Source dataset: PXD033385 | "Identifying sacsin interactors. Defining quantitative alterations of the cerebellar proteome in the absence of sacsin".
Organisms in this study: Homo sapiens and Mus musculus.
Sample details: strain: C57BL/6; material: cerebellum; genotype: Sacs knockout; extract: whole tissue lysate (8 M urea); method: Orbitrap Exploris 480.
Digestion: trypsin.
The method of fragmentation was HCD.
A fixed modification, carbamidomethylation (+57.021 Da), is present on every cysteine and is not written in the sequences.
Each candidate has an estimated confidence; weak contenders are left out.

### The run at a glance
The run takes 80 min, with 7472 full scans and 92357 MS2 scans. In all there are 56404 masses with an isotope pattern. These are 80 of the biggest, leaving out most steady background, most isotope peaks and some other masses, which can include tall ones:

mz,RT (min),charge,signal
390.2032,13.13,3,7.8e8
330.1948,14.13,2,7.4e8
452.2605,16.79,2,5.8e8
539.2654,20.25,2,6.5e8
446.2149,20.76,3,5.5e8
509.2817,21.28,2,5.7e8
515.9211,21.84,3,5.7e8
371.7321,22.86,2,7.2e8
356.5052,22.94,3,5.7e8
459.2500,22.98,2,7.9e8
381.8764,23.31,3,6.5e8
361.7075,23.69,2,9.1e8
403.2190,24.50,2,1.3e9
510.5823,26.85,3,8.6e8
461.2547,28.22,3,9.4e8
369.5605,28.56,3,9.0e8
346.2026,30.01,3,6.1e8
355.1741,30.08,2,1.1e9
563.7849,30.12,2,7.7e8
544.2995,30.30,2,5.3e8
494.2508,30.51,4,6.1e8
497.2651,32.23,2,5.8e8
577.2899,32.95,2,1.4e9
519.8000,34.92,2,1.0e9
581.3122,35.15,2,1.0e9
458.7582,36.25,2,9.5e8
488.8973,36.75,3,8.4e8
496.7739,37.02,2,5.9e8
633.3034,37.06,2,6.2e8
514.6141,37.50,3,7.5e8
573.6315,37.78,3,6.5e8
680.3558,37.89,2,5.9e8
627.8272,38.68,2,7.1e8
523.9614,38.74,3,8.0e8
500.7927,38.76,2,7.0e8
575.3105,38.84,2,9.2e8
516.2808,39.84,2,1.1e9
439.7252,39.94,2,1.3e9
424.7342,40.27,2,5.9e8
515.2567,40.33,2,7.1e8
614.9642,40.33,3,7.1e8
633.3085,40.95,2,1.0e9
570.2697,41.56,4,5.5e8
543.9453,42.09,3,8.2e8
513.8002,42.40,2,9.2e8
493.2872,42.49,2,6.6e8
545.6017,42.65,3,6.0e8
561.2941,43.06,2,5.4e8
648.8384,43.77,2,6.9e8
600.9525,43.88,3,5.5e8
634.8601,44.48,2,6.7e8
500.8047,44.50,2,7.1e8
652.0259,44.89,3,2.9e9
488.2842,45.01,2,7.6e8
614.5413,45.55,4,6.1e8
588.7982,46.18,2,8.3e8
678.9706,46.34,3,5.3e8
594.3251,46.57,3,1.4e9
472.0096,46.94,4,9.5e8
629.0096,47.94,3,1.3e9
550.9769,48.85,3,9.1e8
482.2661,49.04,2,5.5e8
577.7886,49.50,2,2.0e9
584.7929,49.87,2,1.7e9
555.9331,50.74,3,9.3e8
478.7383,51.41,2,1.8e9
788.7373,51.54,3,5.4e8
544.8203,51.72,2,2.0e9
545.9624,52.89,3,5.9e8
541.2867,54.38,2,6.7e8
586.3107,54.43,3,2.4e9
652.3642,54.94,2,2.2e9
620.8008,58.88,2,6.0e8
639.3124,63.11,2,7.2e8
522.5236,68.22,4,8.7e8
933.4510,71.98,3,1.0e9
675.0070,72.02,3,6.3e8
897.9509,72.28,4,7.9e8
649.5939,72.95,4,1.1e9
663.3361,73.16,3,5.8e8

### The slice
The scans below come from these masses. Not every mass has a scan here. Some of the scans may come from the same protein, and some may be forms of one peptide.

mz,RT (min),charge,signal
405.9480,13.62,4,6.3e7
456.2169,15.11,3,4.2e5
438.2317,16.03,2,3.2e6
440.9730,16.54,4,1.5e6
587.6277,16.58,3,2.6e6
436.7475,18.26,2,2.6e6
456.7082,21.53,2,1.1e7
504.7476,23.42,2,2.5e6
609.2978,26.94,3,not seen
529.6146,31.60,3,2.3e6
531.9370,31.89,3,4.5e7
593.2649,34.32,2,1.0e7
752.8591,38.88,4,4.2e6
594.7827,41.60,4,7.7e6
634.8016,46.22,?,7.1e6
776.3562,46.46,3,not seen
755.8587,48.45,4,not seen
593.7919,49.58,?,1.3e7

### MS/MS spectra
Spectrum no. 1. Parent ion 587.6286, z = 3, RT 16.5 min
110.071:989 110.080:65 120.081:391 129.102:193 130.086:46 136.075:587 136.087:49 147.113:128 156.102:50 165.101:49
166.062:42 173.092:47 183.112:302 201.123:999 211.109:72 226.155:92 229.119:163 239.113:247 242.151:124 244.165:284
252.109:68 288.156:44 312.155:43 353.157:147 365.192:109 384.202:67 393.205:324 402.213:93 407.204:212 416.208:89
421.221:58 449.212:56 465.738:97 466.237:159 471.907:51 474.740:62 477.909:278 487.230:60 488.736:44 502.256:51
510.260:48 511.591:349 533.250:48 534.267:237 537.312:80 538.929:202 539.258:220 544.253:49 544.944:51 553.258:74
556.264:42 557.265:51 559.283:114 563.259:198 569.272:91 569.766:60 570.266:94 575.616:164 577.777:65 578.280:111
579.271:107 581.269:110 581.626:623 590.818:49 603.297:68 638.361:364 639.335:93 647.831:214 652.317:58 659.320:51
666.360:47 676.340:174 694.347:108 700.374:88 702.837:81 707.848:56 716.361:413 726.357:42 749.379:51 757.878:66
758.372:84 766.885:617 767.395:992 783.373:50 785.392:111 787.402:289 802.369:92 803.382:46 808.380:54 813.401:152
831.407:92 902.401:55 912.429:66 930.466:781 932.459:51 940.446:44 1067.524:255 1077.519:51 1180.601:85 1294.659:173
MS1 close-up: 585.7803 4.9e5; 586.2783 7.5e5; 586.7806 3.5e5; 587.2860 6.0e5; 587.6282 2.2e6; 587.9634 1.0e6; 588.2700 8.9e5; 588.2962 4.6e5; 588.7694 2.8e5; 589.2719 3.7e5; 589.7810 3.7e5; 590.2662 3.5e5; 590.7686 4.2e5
Candidate peptides: {"EVTHNIHYETYRAK": "99%"}
From: Neuronal-specific septin-3 (Septin3, Q9Z1S5)
Fragment annotation: 201.12 (a2), 767.40 (y6), 110.07 (H immonium), 930.47 (y7), 581.63 (p-H2O(3+)), 766.89 (y12(2+)), 136.08 (Y immonium), 716.36 (y11(2+)), 638.36 (y5), 511.59 (y12(3+)), 477.91 (y11(3+)), 1067.52 (y8), 239.11 (internal-TH), 534.27 (y8(2+)), 647.83 (y10(2+)), 407.20 (b7-H2O(2+)), 563.26 (b5-H2O), 129.10 (y1-H2O), 676.34 (b6-H2O), 1294.66 (y10), 229.12 (b2), 466.24 (internal-THNI), 813.40 (b7-H2O), 353.16 (internal-THN), 147.11 (y1), 581.27 (b5), 365.19 (internal-HNI), 694.35 (b6), 465.74 (y7(2+)), 831.41 (b7), 416.21 (b7(2+)), 1180.60 (y9), 758.37 (y12-NH3(2+)), 537.31 (y4), 553.26 (b9-H2O(2+)), 211.11 (b2-H2O), 252.11 (internal-HN), 384.20 (y6(2+)), 757.88 (y12-H2O(2+)), 421.22 (internal-TYR), 449.21 (b4-H2O), 707.85 (y11-NH3(2+)), 590.82 (y9(2+)), 666.36 (a6), 130.09 (y1-NH3), 488.74 (b8-H2O(2+)), 312.16 (b3-H2O)

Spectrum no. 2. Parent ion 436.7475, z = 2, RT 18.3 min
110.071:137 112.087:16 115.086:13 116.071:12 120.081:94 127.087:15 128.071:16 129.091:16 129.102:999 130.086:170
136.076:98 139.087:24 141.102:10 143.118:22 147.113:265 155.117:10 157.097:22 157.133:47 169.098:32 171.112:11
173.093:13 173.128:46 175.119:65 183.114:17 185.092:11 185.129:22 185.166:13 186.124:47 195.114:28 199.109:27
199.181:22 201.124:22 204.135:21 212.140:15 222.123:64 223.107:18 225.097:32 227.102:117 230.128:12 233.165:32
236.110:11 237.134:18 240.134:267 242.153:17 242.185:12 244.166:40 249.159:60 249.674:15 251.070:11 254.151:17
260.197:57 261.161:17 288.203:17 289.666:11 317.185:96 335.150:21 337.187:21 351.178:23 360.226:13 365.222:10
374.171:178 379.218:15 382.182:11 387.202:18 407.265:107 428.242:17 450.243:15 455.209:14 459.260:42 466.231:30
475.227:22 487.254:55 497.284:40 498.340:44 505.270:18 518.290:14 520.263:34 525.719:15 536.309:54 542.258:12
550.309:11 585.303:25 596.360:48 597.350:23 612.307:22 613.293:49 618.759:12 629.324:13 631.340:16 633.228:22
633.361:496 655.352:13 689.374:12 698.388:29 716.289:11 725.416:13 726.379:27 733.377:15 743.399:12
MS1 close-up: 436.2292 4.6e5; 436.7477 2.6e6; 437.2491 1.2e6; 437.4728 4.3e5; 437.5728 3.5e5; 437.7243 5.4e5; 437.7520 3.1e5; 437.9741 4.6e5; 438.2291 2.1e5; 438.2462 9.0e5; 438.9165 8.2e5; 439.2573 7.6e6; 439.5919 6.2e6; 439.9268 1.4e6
Candidate peptides: {"(pyro)-QKPEFLK": "99%"}
From: Glutathione S-transferase Mu 1 (Gstm1, P10649) (or a close relative)
Fragment annotation: 129.10 (y1-H2O), 633.36 (y5), 240.13 (b2), 147.11 (y1), 374.17 (internal-PEF), 130.09 (y1-NH3), 407.27 (y3), 317.19 (y5(2+)), 120.08 (F immonium), 222.12 (b2-H2O), 260.20 (y2), 487.25 (internal-PEFL), 536.31 (y4), 613.29 (b5), 466.23 (b4), 698.39 (a6), 726.38 (b6), 585.30 (a5), 337.19 (b3), 223.11 (b2-NH3), 212.14 (a2), 242.19 (y2-H2O)

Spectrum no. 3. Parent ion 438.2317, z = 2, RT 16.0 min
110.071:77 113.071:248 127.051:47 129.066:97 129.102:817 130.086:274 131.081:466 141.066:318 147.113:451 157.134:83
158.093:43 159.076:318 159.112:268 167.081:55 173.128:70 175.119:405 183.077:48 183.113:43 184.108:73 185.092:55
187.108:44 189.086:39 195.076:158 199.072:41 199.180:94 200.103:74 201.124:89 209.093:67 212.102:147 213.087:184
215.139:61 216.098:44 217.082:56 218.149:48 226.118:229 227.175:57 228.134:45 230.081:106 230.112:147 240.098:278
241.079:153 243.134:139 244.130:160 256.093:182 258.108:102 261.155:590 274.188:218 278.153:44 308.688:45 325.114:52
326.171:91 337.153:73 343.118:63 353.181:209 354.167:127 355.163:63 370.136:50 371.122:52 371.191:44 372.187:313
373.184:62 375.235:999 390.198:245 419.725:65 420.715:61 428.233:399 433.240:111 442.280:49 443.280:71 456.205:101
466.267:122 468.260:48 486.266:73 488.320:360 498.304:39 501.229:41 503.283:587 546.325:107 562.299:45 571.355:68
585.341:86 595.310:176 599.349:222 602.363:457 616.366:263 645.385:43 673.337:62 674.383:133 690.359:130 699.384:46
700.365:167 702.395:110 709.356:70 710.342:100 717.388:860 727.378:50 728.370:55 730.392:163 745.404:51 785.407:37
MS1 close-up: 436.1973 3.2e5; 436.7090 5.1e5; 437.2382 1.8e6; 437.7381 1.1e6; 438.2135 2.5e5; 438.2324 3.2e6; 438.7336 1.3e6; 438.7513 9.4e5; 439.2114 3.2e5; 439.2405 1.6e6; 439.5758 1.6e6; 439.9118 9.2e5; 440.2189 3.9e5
Candidate peptides: {"GTDNITVR": "99%"}
From: Limbic system-associated membrane protein (Lsamp, Q8BLK3)
Fragment annotation: 375.24 (y3), 717.39 (y6), 131.08 (a2), 602.36 (y5), 175.12 (y1), 488.32 (y4), 141.07 (b2-H2O), 159.08 (b2), 274.19 (y2), 256.09 (b3-H2O), 700.37 (y6-NH3), 585.34 (y5-NH3), 371.12 (b4-NH3), 370.14 (b4-H2O), 699.38 (y6-H2O), 158.09 (y1-NH3), 501.23 (b5)

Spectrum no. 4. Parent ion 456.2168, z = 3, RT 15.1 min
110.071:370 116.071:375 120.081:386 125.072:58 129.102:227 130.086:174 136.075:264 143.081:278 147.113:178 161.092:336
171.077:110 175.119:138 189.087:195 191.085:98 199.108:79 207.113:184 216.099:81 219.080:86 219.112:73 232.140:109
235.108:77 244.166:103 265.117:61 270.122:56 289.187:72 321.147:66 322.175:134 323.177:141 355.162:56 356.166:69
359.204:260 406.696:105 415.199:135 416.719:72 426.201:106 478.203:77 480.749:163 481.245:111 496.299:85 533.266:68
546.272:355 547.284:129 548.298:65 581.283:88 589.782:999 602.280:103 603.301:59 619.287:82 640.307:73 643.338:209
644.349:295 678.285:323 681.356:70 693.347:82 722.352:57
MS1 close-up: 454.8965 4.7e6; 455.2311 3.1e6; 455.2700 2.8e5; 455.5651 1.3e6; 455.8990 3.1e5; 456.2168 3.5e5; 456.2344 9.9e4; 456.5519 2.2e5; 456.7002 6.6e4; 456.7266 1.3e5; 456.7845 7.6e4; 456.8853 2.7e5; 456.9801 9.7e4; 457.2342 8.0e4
Candidate peptides: {"STSMQDTVREGR": "99%"}
From: SH3 and multiple ankyrin repeat domains protein 3 (Shank3, Q4ACU6)
Fragment annotation: 589.78 (y10(2+)), 546.27 (y9(2+)), 161.09 (a2), 359.20 (y6(2+)), 189.09 (b2), 480.75 (y8(2+)), 175.12 (y1), 171.08 (b2-H2O), 232.14 (y2), 640.31 (y11(2+)), 416.72 (y7(2+))

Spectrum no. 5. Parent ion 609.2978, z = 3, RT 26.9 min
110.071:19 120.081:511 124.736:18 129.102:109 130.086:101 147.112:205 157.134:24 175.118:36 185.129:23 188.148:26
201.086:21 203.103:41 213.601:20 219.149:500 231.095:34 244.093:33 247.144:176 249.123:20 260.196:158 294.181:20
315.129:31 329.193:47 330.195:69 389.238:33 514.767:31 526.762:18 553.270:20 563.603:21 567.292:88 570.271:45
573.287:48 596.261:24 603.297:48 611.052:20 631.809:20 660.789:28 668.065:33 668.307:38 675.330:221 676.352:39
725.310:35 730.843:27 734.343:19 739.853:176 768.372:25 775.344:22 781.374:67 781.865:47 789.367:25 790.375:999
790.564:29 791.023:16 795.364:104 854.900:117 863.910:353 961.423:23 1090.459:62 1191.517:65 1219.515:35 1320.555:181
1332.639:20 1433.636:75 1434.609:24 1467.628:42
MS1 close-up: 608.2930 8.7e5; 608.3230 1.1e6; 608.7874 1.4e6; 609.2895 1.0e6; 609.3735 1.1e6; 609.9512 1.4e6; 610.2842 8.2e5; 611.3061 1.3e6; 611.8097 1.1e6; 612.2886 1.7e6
Candidate peptides: {"VFTESEERTASAEEIK": "99%"}
From: Phospholipase A-2-activating protein (Plaa, P27612)
Fragment annotation: 790.38 (y14(2+)), 120.08 (F immonium), 219.15 (a2), 863.91 (y15(2+)), 675.33 (y12(2+)), 147.11 (y1), 739.85 (y13(2+)), 247.14 (b2), 260.20 (y2), 854.90 (y15-H2O(2+)), 129.10 (y1-H2O), 130.09 (y1-NH3), 567.29 (y10(2+)), 781.37 (y14-H2O(2+)), 603.30 (p-H2O(3+)), 781.87 (y14-NH3(2+)), 329.19 (internal-RTA), 203.10 (internal-TE-CO), 676.35 (y6), 231.10 (internal-TE), 389.24 (y3), 730.84 (y13-H2O(2+)), 961.42 (b8-NH3), 201.09 (internal-AE), 631.81 (y11(2+)), 1332.64 (y12-NH3), 249.12 (internal-FT)

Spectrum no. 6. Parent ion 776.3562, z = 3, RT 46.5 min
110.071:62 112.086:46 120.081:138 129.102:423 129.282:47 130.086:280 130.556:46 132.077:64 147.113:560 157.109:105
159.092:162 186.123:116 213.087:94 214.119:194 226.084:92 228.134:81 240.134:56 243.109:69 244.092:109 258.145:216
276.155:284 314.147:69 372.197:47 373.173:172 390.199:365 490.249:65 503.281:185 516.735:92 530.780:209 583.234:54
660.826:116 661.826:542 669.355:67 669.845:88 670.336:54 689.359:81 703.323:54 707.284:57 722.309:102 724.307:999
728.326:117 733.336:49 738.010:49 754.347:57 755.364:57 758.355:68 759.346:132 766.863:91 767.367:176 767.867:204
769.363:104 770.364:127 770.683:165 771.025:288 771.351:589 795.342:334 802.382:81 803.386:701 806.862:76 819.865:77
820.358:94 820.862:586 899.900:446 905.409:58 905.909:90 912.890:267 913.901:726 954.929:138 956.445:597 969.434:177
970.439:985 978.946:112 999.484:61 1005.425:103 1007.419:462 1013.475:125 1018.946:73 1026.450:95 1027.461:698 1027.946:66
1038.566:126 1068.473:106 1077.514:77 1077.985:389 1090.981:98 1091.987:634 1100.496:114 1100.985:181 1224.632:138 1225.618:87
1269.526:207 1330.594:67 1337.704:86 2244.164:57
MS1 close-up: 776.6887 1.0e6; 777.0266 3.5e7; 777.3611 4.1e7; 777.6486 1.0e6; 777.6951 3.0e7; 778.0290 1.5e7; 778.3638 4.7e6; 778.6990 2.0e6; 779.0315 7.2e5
Candidate peptides: {"RYT(-h2o)M(ox)GDAPDFDRSQWLNEK": "60%", "RYTM(ox)GD(-h2o)APDFDRSQWLNEK": "25%", "anything else": "15%"}
The site of the modification is ambiguous.
From: Glutathione S-transferase Mu 1 (Gstm1, P10649)
Fragment annotation, assuming the first: 803.39 (y13(2+)), 147.11 (y1), 661.83 (y10(2+)), 129.10 (y1-H2O), 390.20 (y3), 276.16 (y2), 130.09 (y1-NH3), 912.89 (b15(2+)), 258.15 (y2-H2O), 530.78 (y8(2+)), 767.87 (y12(2+)), 503.28 (y4), 969.43 (b16(2+)), 373.17 (y3-NH3), 770.68 (p-NH3(3+)), 159.09 (W immonium), 120.08 (F immonium), 759.35 (y12-NH3(2+)), 244.09 (internal-GDA), 1090.98 (b18(2+)), 1026.45 (b17(2+)), 689.36 (y5), 372.20 (internal-RSQ), 112.09 (R-NH3 immonium)

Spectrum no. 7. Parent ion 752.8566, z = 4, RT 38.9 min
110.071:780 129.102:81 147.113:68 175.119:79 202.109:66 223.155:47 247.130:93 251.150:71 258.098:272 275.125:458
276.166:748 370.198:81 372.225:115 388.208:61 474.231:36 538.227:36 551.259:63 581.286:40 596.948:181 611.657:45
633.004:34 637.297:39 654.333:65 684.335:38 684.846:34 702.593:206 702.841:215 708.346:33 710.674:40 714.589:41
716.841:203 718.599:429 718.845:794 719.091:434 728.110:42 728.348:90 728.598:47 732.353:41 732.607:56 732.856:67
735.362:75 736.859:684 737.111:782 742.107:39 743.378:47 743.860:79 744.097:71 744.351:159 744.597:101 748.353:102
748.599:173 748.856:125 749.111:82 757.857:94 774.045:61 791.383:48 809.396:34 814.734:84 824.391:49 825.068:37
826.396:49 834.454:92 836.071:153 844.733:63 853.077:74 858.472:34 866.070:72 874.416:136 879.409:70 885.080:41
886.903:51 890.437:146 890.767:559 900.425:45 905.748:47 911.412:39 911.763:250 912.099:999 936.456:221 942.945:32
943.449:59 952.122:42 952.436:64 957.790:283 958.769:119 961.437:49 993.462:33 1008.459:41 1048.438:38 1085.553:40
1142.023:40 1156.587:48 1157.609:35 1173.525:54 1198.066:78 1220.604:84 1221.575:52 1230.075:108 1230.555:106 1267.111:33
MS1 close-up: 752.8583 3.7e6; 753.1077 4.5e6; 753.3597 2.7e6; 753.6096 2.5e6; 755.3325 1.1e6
Candidate peptides: {"HHLDGETEEERIRADIVENQVM(ox)DTR": "99%"}
From: Glutathione S-transferase Mu 1 (Gstm1, P10649)
Fragment annotation: 912.10 (y23(3+)), 718.85 (y24(4+) iso1), 737.11 (p-CH4SO(4+) iso1), 110.07 (H immonium), 276.17 (y2), 736.86 (p-CH4SO(4+)), 275.13 (b2), 719.09 (y24(4+) iso2), 718.60 (y24(4+)), 957.79 (y24(3+)), 911.76 (b23(3+)), 596.95 (b15(3+)), 748.60 (p-NH3(4+)), 836.07 (y21(3+)), 874.42 (y22(3+)), 748.86 (p-NH3(4+) iso1), 748.35 (p-H2O(4+)), 247.13 (a2), 1220.60 (y10), 749.11 (p-NH3(4+) iso2), 370.20 (b3-H2O), 175.12 (y1), 879.41 (y7), 654.33 (y16(3+)), 774.05 (y19(3+)), 388.21 (b3), 943.45 (b16-NH3(2+) iso1), 824.39 (b21(3+)), 791.38 (b20(3+)), 1008.46 (y8), 710.67 (b18(3+)), 637.30 (y5), 1048.44 (b9), 474.23 (y4-CH4SO), 538.23 (y4), 942.95 (b16-NH3(2+))

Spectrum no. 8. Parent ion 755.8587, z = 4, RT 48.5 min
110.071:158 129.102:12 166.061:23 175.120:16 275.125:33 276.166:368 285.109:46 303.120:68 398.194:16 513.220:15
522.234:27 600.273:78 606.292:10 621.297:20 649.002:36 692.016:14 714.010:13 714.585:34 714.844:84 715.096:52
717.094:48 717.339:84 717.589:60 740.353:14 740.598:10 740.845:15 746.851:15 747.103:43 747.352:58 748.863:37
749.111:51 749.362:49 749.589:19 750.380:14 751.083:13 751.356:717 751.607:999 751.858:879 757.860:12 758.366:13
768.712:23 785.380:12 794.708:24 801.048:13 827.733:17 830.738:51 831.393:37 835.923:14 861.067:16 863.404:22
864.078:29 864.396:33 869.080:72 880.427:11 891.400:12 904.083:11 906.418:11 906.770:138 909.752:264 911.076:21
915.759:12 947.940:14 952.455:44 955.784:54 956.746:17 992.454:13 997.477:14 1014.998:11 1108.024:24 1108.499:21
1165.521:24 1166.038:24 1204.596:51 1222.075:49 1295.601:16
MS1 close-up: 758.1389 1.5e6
Against scan 7, this peptide measures about 12.01 Da heavier. Shared peaks include scan 7's y1 and y2. Shifted by that mass, divided by the ion's charge: that scan's b23(3+) to 915.76.
Candidate peptides: {"(fo)-HHLDGETEEERIRADIVENQVMDTR": "85%", "anything else": "15%"}
From: Glutathione S-transferase Mu 1 (Gstm1, P10649)
Fragment annotation: 751.61 (p-NH3(4+)), 751.86 (p-NH3(4+) iso1), 751.36 (p-H2O(4+)), 276.17 (y2), 110.07 (H immonium), 906.77 (y23(3+)), 869.08 (y22(3+)), 303.12 (b2), 1204.60 (y10), 830.74 (y21(3+)), 749.36 (y6), 285.11 (b2-H2O), 952.46 (y24(3+)), 649.00 (y16(3+)), 275.13 (a2), 522.23 (y4), 166.06 (b1), 768.71 (y19(3+)), 863.40 (y7), 621.30 (y5), 175.12 (y1), 398.19 (b3-H2O), 513.22 (b4-H2O), 692.02 (y17(3+)), 992.45 (y8), 915.76 (b23(3+)), 1015.00 (b17(2+))

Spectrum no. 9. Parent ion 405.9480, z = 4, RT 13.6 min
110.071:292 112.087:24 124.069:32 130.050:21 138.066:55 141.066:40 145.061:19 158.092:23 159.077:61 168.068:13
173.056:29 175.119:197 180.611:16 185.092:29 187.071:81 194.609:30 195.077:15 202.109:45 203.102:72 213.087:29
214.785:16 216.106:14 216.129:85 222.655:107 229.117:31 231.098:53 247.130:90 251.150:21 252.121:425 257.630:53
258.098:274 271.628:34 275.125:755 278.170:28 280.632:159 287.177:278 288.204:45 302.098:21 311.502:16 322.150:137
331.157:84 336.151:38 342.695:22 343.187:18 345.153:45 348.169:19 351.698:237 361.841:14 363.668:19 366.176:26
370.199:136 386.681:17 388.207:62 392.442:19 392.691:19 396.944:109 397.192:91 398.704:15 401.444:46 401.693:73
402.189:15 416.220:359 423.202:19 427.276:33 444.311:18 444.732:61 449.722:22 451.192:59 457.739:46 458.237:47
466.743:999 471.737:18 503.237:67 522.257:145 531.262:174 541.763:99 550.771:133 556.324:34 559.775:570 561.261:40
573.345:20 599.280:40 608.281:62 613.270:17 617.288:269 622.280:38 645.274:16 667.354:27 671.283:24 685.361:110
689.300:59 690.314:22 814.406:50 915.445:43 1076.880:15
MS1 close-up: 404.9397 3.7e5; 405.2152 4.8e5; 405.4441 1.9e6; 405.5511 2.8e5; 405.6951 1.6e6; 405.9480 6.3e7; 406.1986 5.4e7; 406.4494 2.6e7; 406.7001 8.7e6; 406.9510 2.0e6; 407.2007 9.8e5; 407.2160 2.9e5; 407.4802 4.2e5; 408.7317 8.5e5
Relative to scan 7, this peptide measures about 1387.63 Da lighter. The peaks in common include scan 7's b2, b3 and y1.
Candidate peptides: {"HHLDGETEEERIR": "99%"}
From: Glutathione S-transferase Mu 1 (Gstm1, P10649)
Fragment annotation: 466.74 (y7(2+)), 275.13 (b2), 559.78 (y9(2+)), 252.12 (b4(2+)), 416.22 (y6(2+)), 110.07 (H immonium), 287.18 (y4(2+)), 617.29 (y10(2+)), 351.70 (y5(2+)), 175.12 (y1), 531.26 (y8(2+)), 280.63 (b5(2+)), 522.26 (y8-H2O(2+)), 370.20 (b3-H2O), 550.77 (y9-H2O(2+)), 685.36 (y5-NH3), 222.66 (y3(2+)), 247.13 (a2), 187.07 (internal-GE), 401.69 (p-NH3(4+)), 203.10 (internal-ET-CO), 503.24 (b4), 608.28 (y10-H2O(2+)), 388.21 (b3), 159.08 (internal-GE-CO), 451.19 (b8-H2O(2+)), 689.30 (b6), 138.07 (b2(2+)), 231.10 (internal-ET), 814.41 (y6-NH3), 458.24 (y7-H2O(2+) iso1), 401.44 (p-H2O(4+)), 457.74 (y7-H2O(2+)), 345.15 (b6(2+)), 288.20 (y2), 915.45 (y7-NH3), 336.15 (b6-H2O(2+)), 556.32 (y4-NH3), 271.63 (b5-H2O(2+)), 427.28 (y3-NH3), 229.12 (internal-LD), 194.61 (b3(2+)), 213.09 (internal-ET-H2O), 173.06 (internal-DG), 278.17 (y4-H2O(2+)), 366.18 (internal-HLD), 112.09 (R-NH3 immonium), 671.28 (b6-H2O), 158.09 (y1-NH3), 342.70 (y5-H2O(2+)), 302.10 (internal-DGE), 251.15 (internal-HL), 573.35 (y4), 145.06 (internal-DG-CO), 343.19 (y5-NH3(2+))

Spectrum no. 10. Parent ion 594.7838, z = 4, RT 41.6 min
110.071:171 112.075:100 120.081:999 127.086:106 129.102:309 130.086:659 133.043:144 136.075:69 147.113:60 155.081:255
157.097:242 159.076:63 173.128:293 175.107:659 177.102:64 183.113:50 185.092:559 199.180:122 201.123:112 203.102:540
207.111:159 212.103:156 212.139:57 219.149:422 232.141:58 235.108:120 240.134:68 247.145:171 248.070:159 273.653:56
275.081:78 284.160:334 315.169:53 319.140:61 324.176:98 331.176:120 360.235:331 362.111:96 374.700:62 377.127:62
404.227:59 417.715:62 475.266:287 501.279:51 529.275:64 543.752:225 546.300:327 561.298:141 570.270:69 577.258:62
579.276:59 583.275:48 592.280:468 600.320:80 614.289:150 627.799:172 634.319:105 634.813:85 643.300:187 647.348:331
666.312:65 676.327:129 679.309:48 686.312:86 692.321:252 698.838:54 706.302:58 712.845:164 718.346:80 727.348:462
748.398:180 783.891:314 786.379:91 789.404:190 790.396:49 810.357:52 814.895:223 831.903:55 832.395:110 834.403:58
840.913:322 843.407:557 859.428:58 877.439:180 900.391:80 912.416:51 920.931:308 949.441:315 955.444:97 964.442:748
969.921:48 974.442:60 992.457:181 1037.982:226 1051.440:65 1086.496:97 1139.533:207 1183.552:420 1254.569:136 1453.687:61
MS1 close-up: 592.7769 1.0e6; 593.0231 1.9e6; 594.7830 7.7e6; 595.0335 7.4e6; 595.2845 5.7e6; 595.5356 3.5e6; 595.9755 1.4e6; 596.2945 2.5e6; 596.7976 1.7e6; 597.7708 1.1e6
Candidate peptides: {"TTVFSCNLGEKFDETTADGRK": "99%"}
From: Fatty acid-binding protein 5 (Fabp5, Q05816)
Fragment annotation: 120.08 (F immonium), 964.44 (y17(2+)), 175.11 (a2), 130.09 (y1-NH3), 185.09 (b2-H2O), 203.10 (b2), 727.35 (y13(2+)), 219.15 (internal-VF-CO), 284.16 (b3-H2O), 360.24 (y3), 647.35 (y6), 546.30 (y5), 840.91 (y15(2+)), 783.89 (y14(2+)), 129.10 (y1-H2O), 920.93 (y16(2+)), 173.13 (internal-TV-CO), 475.27 (y4), 692.32 (y18(3+)), 1037.98 (y18(2+)), 1139.53 (y10), 643.30 (y17(3+)), 992.46 (y9), 877.44 (y8), 748.40 (y7), 247.15 (internal-VF), 248.07 (internal-SC), 207.11 (internal-FS-CO), 614.29 (y16(3+)), 133.04 (C(cam) immonium), 235.11 (internal-FS), 201.12 (internal-TV), 832.40 (y15-NH3(2+)), 634.32 (y11(2+)), 324.18 (y6(2+)), 955.44 (y17-H2O(2+)), 362.11 (internal-SCN), 718.35 (y13-H2O(2+)), 275.08 (internal-CN), 570.27 (y10(2+)), 529.28 (y5-NH3), 374.70 (y7(2+)), 1453.69 (y13), 974.44 (y9-H2O), 147.11 (y1), 859.43 (y8-H2O), 273.65 (y5(2+)), 831.90 (y15-H2O(2+)), 698.84 (y12(2+)), 315.17 (y6-H2O(2+)), 912.42 (y16-NH3(2+)), 183.11 (internal-TV-H2O)

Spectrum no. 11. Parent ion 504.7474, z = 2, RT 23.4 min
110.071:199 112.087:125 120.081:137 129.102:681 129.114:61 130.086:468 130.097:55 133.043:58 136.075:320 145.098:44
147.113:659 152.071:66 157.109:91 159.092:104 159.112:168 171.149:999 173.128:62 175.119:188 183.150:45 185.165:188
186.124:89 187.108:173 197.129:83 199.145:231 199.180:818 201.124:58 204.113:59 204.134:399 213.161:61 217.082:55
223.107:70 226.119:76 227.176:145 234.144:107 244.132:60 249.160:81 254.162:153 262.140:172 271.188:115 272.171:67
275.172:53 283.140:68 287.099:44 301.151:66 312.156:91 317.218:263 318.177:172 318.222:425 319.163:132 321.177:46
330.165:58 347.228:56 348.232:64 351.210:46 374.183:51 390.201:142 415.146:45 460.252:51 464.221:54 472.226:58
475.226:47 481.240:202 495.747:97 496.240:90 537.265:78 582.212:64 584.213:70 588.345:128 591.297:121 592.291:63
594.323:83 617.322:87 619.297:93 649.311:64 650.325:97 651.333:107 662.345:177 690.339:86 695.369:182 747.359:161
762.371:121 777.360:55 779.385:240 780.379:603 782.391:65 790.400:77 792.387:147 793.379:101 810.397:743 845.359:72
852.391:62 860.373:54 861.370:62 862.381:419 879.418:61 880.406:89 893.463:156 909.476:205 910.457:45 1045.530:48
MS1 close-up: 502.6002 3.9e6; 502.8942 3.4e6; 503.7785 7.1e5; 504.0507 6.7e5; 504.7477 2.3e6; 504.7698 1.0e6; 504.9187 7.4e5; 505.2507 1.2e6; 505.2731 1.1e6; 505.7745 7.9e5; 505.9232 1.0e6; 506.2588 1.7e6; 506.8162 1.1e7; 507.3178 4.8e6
Candidate peptides: {"RPW(diox)FAGDK": "90%"}
From: Glutathione S-transferase Mu 1 (Gstm1, P10649) (or a close relative)
Fragment annotation: 129.10 (y1-H2O), 147.11 (y1), 130.09 (y1-NH3), 862.38 (b7), 662.35 (a5), 262.14 (y2), 747.36 (b6), 254.16 (b2), 390.20 (y4), 120.08 (F immonium), 319.16 (y3), 112.09 (R-NH3 immonium), 159.09 (W immonium), 495.75 (p-H2O(2+)), 619.30 (b4), 496.24 (p-NH3(2+)), 690.34 (b5), 537.27 (y5), 845.36 (b7-NH3), 301.15 (y3-H2O), 852.39 (y7), 129.11 (a1), 244.13 (y2-H2O), 472.23 (b3), 374.18 (b6(2+))

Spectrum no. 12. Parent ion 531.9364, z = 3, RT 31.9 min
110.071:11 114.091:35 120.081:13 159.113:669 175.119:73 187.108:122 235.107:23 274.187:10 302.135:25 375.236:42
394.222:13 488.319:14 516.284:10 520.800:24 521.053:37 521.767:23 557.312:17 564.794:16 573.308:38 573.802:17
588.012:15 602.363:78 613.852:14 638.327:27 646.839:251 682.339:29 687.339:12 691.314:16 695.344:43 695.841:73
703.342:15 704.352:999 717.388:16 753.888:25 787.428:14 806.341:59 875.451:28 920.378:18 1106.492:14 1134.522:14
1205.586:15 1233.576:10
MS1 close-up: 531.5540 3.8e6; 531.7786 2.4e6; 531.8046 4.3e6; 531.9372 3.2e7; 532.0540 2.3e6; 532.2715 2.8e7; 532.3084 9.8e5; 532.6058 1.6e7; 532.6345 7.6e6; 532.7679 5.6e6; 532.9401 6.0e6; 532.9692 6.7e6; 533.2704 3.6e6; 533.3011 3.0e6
Compared with scan 3, the neutral mass is about 718.34 Da heavier. Shared peaks include that scan's y1, y2, y3, y4, y5 and y6.
Candidate peptides: {"SVDFNRGTDNITVR": "99%"}
From: Limbic system-associated membrane protein (Lsamp, Q8BLK3)
Fragment annotation: 704.35 (y12(2+)), 159.11 (a2), 646.84 (y11(2+)), 187.11 (b2), 602.36 (y5), 175.12 (y1), 695.84 (y12-NH3(2+)), 695.34 (y12-H2O(2+)), 375.24 (y3), 573.31 (y10(2+)), 875.45 (y8), 638.33 (y11-NH3(2+)), 753.89 (y13(2+)), 302.14 (b3), 564.79 (y10-NH3(2+)), 717.39 (y6), 1106.49 (b10), 488.32 (y4), 120.08 (F immonium), 516.28 (y9(2+)), 274.19 (y2)

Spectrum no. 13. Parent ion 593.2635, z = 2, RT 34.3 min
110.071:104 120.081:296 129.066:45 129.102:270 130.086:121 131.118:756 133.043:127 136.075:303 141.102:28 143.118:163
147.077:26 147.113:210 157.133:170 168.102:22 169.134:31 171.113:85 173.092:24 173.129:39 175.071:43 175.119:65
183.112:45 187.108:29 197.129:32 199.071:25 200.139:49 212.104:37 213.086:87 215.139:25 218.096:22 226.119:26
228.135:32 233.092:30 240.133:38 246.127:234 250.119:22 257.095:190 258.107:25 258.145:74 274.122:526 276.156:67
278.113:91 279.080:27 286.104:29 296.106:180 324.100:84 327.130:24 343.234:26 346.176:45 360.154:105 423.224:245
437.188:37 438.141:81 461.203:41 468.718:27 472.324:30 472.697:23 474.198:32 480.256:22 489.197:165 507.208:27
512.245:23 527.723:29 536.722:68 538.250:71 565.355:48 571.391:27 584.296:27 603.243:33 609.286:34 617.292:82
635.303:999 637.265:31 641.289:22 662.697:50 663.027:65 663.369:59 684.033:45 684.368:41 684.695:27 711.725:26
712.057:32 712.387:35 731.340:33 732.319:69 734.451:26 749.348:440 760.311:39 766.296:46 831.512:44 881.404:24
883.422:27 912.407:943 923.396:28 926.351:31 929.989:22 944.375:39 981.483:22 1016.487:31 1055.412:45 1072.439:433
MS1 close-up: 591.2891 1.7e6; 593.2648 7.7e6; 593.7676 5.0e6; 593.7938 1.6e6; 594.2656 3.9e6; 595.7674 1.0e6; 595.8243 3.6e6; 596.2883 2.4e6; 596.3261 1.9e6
Candidate peptides: {"LCYNPDFEK": "99%"}
From: Glutathione S-transferase Mu 1 (Gstm1, P10649)
Fragment annotation: 635.30 (y5), 912.41 (y7), 274.12 (b2), 749.35 (y6), 1072.44 (y8), 136.08 (Y immonium), 120.08 (F immonium), 129.10 (y1-H2O), 423.22 (y3), 246.13 (a2), 147.11 (y1), 296.11 (internal-CY-CO), 489.20 (internal-PDFE), 133.04 (C(cam) immonium), 130.09 (y1-NH3), 360.15 (internal-PDF), 278.11 (internal-YN), 213.09 (internal-PD), 324.10 (internal-CY), 617.29 (y5-H2O), 438.14 (internal-CYN), 258.15 (y2-H2O), 538.25 (y4), 732.32 (y6-NH3), 536.72 (y8(2+)), 276.16 (y2), 1055.41 (y8-NH3), 437.19 (b3), 212.10 (internal-NP), 731.34 (y6-H2O), 474.20 (internal-NPDF), 527.72 (y8-H2O(2+)), 327.13 (internal-NPD), 250.12 (internal-YN-CO)

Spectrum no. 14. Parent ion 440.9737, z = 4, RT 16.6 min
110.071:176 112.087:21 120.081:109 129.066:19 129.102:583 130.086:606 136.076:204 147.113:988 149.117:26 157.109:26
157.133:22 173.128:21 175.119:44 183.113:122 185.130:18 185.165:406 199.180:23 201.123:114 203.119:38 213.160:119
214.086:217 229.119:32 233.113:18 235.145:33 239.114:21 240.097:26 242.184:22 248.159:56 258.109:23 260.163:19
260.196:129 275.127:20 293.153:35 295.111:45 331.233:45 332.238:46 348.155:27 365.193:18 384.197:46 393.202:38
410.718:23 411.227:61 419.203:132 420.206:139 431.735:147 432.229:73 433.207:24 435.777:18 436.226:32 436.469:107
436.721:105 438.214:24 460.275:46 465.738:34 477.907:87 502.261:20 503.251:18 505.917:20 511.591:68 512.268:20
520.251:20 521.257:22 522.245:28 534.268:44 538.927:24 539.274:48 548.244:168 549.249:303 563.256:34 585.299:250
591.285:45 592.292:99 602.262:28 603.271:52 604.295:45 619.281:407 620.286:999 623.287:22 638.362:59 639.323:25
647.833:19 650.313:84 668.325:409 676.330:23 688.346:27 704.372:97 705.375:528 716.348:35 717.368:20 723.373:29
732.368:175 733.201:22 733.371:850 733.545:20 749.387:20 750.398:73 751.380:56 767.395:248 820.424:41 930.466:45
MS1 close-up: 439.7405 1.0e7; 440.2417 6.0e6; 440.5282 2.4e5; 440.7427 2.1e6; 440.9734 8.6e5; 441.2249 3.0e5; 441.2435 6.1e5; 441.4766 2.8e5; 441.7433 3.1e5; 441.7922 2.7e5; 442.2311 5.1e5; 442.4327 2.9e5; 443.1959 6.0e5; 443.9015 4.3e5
Same neutral mass as scan 1, at another charge and at about the same time. Shared peaks include that scan's y5, y6, y7, y7(2+), y8(2+), y10(2+), y11(3+) and y12(3+).
Candidate peptides: {"EVTHNIHYETYRAK": "99%"}
From: Neuronal-specific septin-3 (Septin3, Q9Z1S5)
Fragment annotation: 147.11 (y1), 130.09 (y1-NH3), 129.10 (y1-H2O), 767.40 (y6), 136.08 (Y immonium), 110.07 (H immonium), 201.12 (a2), 436.47 (p-H2O(4+)), 436.72 (p-NH3(4+)), 477.91 (y11(3+)), 432.23 (y10(3+)), 511.59 (y12(3+)), 638.36 (y5), 930.47 (y7), 534.27 (y8(2+)), 563.26 (b5-H2O), 465.74 (y7(2+)), 229.12 (b2), 639.32 (y10-NH3(2+)), 538.93 (b13(3+)), 112.09 (R-NH3 immonium), 749.39 (y6-H2O), 647.83 (y10(2+)), 365.19 (internal-HNI)
Likely interfering peptide: RFDEAIK [z=2] - 260.20 (y2), 331.23 (y3), 419.20 (b3), 460.28 (y4), 548.24 (b4), 619.28 (b5), 732.37 (b6)

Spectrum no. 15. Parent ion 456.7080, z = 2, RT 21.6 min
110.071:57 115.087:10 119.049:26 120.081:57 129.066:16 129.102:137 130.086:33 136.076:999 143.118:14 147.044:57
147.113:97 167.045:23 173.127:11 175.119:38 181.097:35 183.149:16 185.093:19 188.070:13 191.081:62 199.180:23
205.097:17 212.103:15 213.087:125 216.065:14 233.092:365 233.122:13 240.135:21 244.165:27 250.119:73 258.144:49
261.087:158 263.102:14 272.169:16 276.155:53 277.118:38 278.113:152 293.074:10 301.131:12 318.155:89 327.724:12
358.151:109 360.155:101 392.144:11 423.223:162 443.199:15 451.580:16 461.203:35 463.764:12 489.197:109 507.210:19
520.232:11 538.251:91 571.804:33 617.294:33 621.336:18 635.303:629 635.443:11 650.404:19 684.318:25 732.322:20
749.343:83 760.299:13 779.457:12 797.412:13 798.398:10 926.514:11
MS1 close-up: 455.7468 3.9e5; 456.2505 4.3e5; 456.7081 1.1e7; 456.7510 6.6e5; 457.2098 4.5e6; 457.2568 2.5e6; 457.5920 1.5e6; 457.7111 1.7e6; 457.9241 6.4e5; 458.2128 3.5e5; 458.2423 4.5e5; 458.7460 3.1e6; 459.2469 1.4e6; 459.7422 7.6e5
Relative to scan 13, this peptide measures about 273.11 Da lighter. Shared peaks include scan 13's y1, y2, y3, y4, y5 and y6.
Candidate peptides: {"YNPDFEK": "99%"}
From: Glutathione S-transferase Mu 1 (Gstm1, P10649)
Fragment annotation: 136.08 (Y immonium), 635.30 (y5), 423.22 (y3), 261.09 (b2-NH3), 278.11 (b2), 129.10 (y1-H2O), 213.09 (internal-PD), 489.20 (internal-PDFE), 360.16 (internal-PDF), 147.11 (y1), 538.25 (y4), 318.16 (y5(2+)), 749.34 (y6), 250.12 (a2), 120.08 (F immonium), 276.16 (y2), 258.14 (y2-H2O), 277.12 (internal-FE), 130.09 (y1-NH3), 617.29 (y5-H2O), 732.32 (y6-NH3), 185.09 (internal-PD-CO), 212.10 (internal-NP), 263.10 (internal-DF), 392.14 (internal-DFE)

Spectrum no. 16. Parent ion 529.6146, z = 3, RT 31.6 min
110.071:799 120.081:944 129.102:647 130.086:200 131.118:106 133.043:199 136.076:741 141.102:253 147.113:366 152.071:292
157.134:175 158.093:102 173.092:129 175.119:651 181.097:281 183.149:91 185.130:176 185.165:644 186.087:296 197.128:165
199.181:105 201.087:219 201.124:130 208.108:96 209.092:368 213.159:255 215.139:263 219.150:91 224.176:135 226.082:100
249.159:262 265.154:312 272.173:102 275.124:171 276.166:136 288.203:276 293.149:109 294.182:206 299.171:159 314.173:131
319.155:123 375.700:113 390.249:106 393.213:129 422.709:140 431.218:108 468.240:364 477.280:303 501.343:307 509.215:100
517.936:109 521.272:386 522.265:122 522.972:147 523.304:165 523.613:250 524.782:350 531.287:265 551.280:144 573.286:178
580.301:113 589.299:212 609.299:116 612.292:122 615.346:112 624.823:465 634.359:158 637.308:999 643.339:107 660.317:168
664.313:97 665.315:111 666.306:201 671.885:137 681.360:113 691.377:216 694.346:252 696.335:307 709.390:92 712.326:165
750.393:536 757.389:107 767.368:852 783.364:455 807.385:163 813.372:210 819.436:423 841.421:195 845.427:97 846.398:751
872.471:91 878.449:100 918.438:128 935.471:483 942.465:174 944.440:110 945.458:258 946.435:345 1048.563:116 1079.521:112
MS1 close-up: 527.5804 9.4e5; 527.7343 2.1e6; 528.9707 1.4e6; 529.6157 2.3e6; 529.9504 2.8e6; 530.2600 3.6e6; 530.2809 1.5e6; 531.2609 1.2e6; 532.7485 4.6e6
Candidate peptides: {"QPIAEIGQICSSRK": "99%"}
From: Cysteine desulfurase (Nfs1, Q9Z1J3)
Fragment annotation: 637.31 (y5), 129.10 (y1-H2O), 750.39 (y6), 935.47 (y8), 624.82 (y11(2+)), 819.44 (b8-H2O), 521.27 (b5-H2O), 209.09 (b2-NH3), 147.11 (y1), 468.24 (y8(2+)), 524.78 (y9(2+)), 477.28 (y4), 523.61 (p-H2O(3+)), 691.38 (b7-H2O), 589.30 (y10(2+)), 130.09 (y1-NH3), 133.04 (C(cam) immonium), 299.17 (internal-IGQ), 634.36 (b6-H2O), 314.17 (internal-IAE), 393.21 (b4-NH3), 918.44 (y8-NH3), 319.16 (y5(2+)), 1048.56 (y9), 375.70 (y6(2+)), 580.30 (y10-H2O(2+)), 681.36 (y12(2+)), 431.22 (y7-NH3(2+)), 390.25 (y3), 878.45 (y7), 208.11 (b2-H2O), 709.39 (b7)

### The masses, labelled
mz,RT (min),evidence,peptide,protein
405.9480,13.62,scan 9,HHLDGETEEERIR,Gstm1
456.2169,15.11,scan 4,STSMQDTVREGR,Shank3
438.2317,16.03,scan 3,GTDNITVR,Lsamp
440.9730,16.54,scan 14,EVTHNIHYETYRAK,Septin3
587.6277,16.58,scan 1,EVTHNIHYETYRAK,Septin3
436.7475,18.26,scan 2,(pyro)-QKPEFLK,Gstm1 (or a close relative)
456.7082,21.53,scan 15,YNPDFEK,Gstm1
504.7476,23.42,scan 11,RPW(diox)FAGDK,Gstm1 (or a close relative)
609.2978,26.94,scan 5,VFTESEERTASAEEIK,Plaa
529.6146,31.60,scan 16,QPIAEIGQICSSRK,Nfs1
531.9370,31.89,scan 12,SVDFNRGTDNITVR,Lsamp
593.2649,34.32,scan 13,LCYNPDFEK,Gstm1
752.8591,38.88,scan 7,HHLDGETEEERIRADIVENQVM(ox)DTR,Gstm1
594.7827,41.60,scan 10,TTVFSCNLGEKFDETTADGRK,Fabp5
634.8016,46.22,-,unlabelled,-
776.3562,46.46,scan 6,RYT(-h2o)M(ox)GDAPDFDRSQWLNEK (site uncertain),Gstm1
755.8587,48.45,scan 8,(fo)-HHLDGETEEERIRADIVENQVMDTR,Gstm1
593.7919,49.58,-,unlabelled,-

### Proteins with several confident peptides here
- Scans 2, 6, 7, 8, 9, 11, 13 and 15: 7 peptides of Glutathione S-transferase Mu 1 (Gstm1, P10649). These scans cover residues 32-50, 84-108, 114-129 and 145-152 of its 218 residues. 2 of the peptides could also come from a close relative.
- Scans 3 and 12: 2 peptides of Limbic system-associated membrane protein (Lsamp, Q8BLK3). These scans cover residues 31-44 of its 341 residues.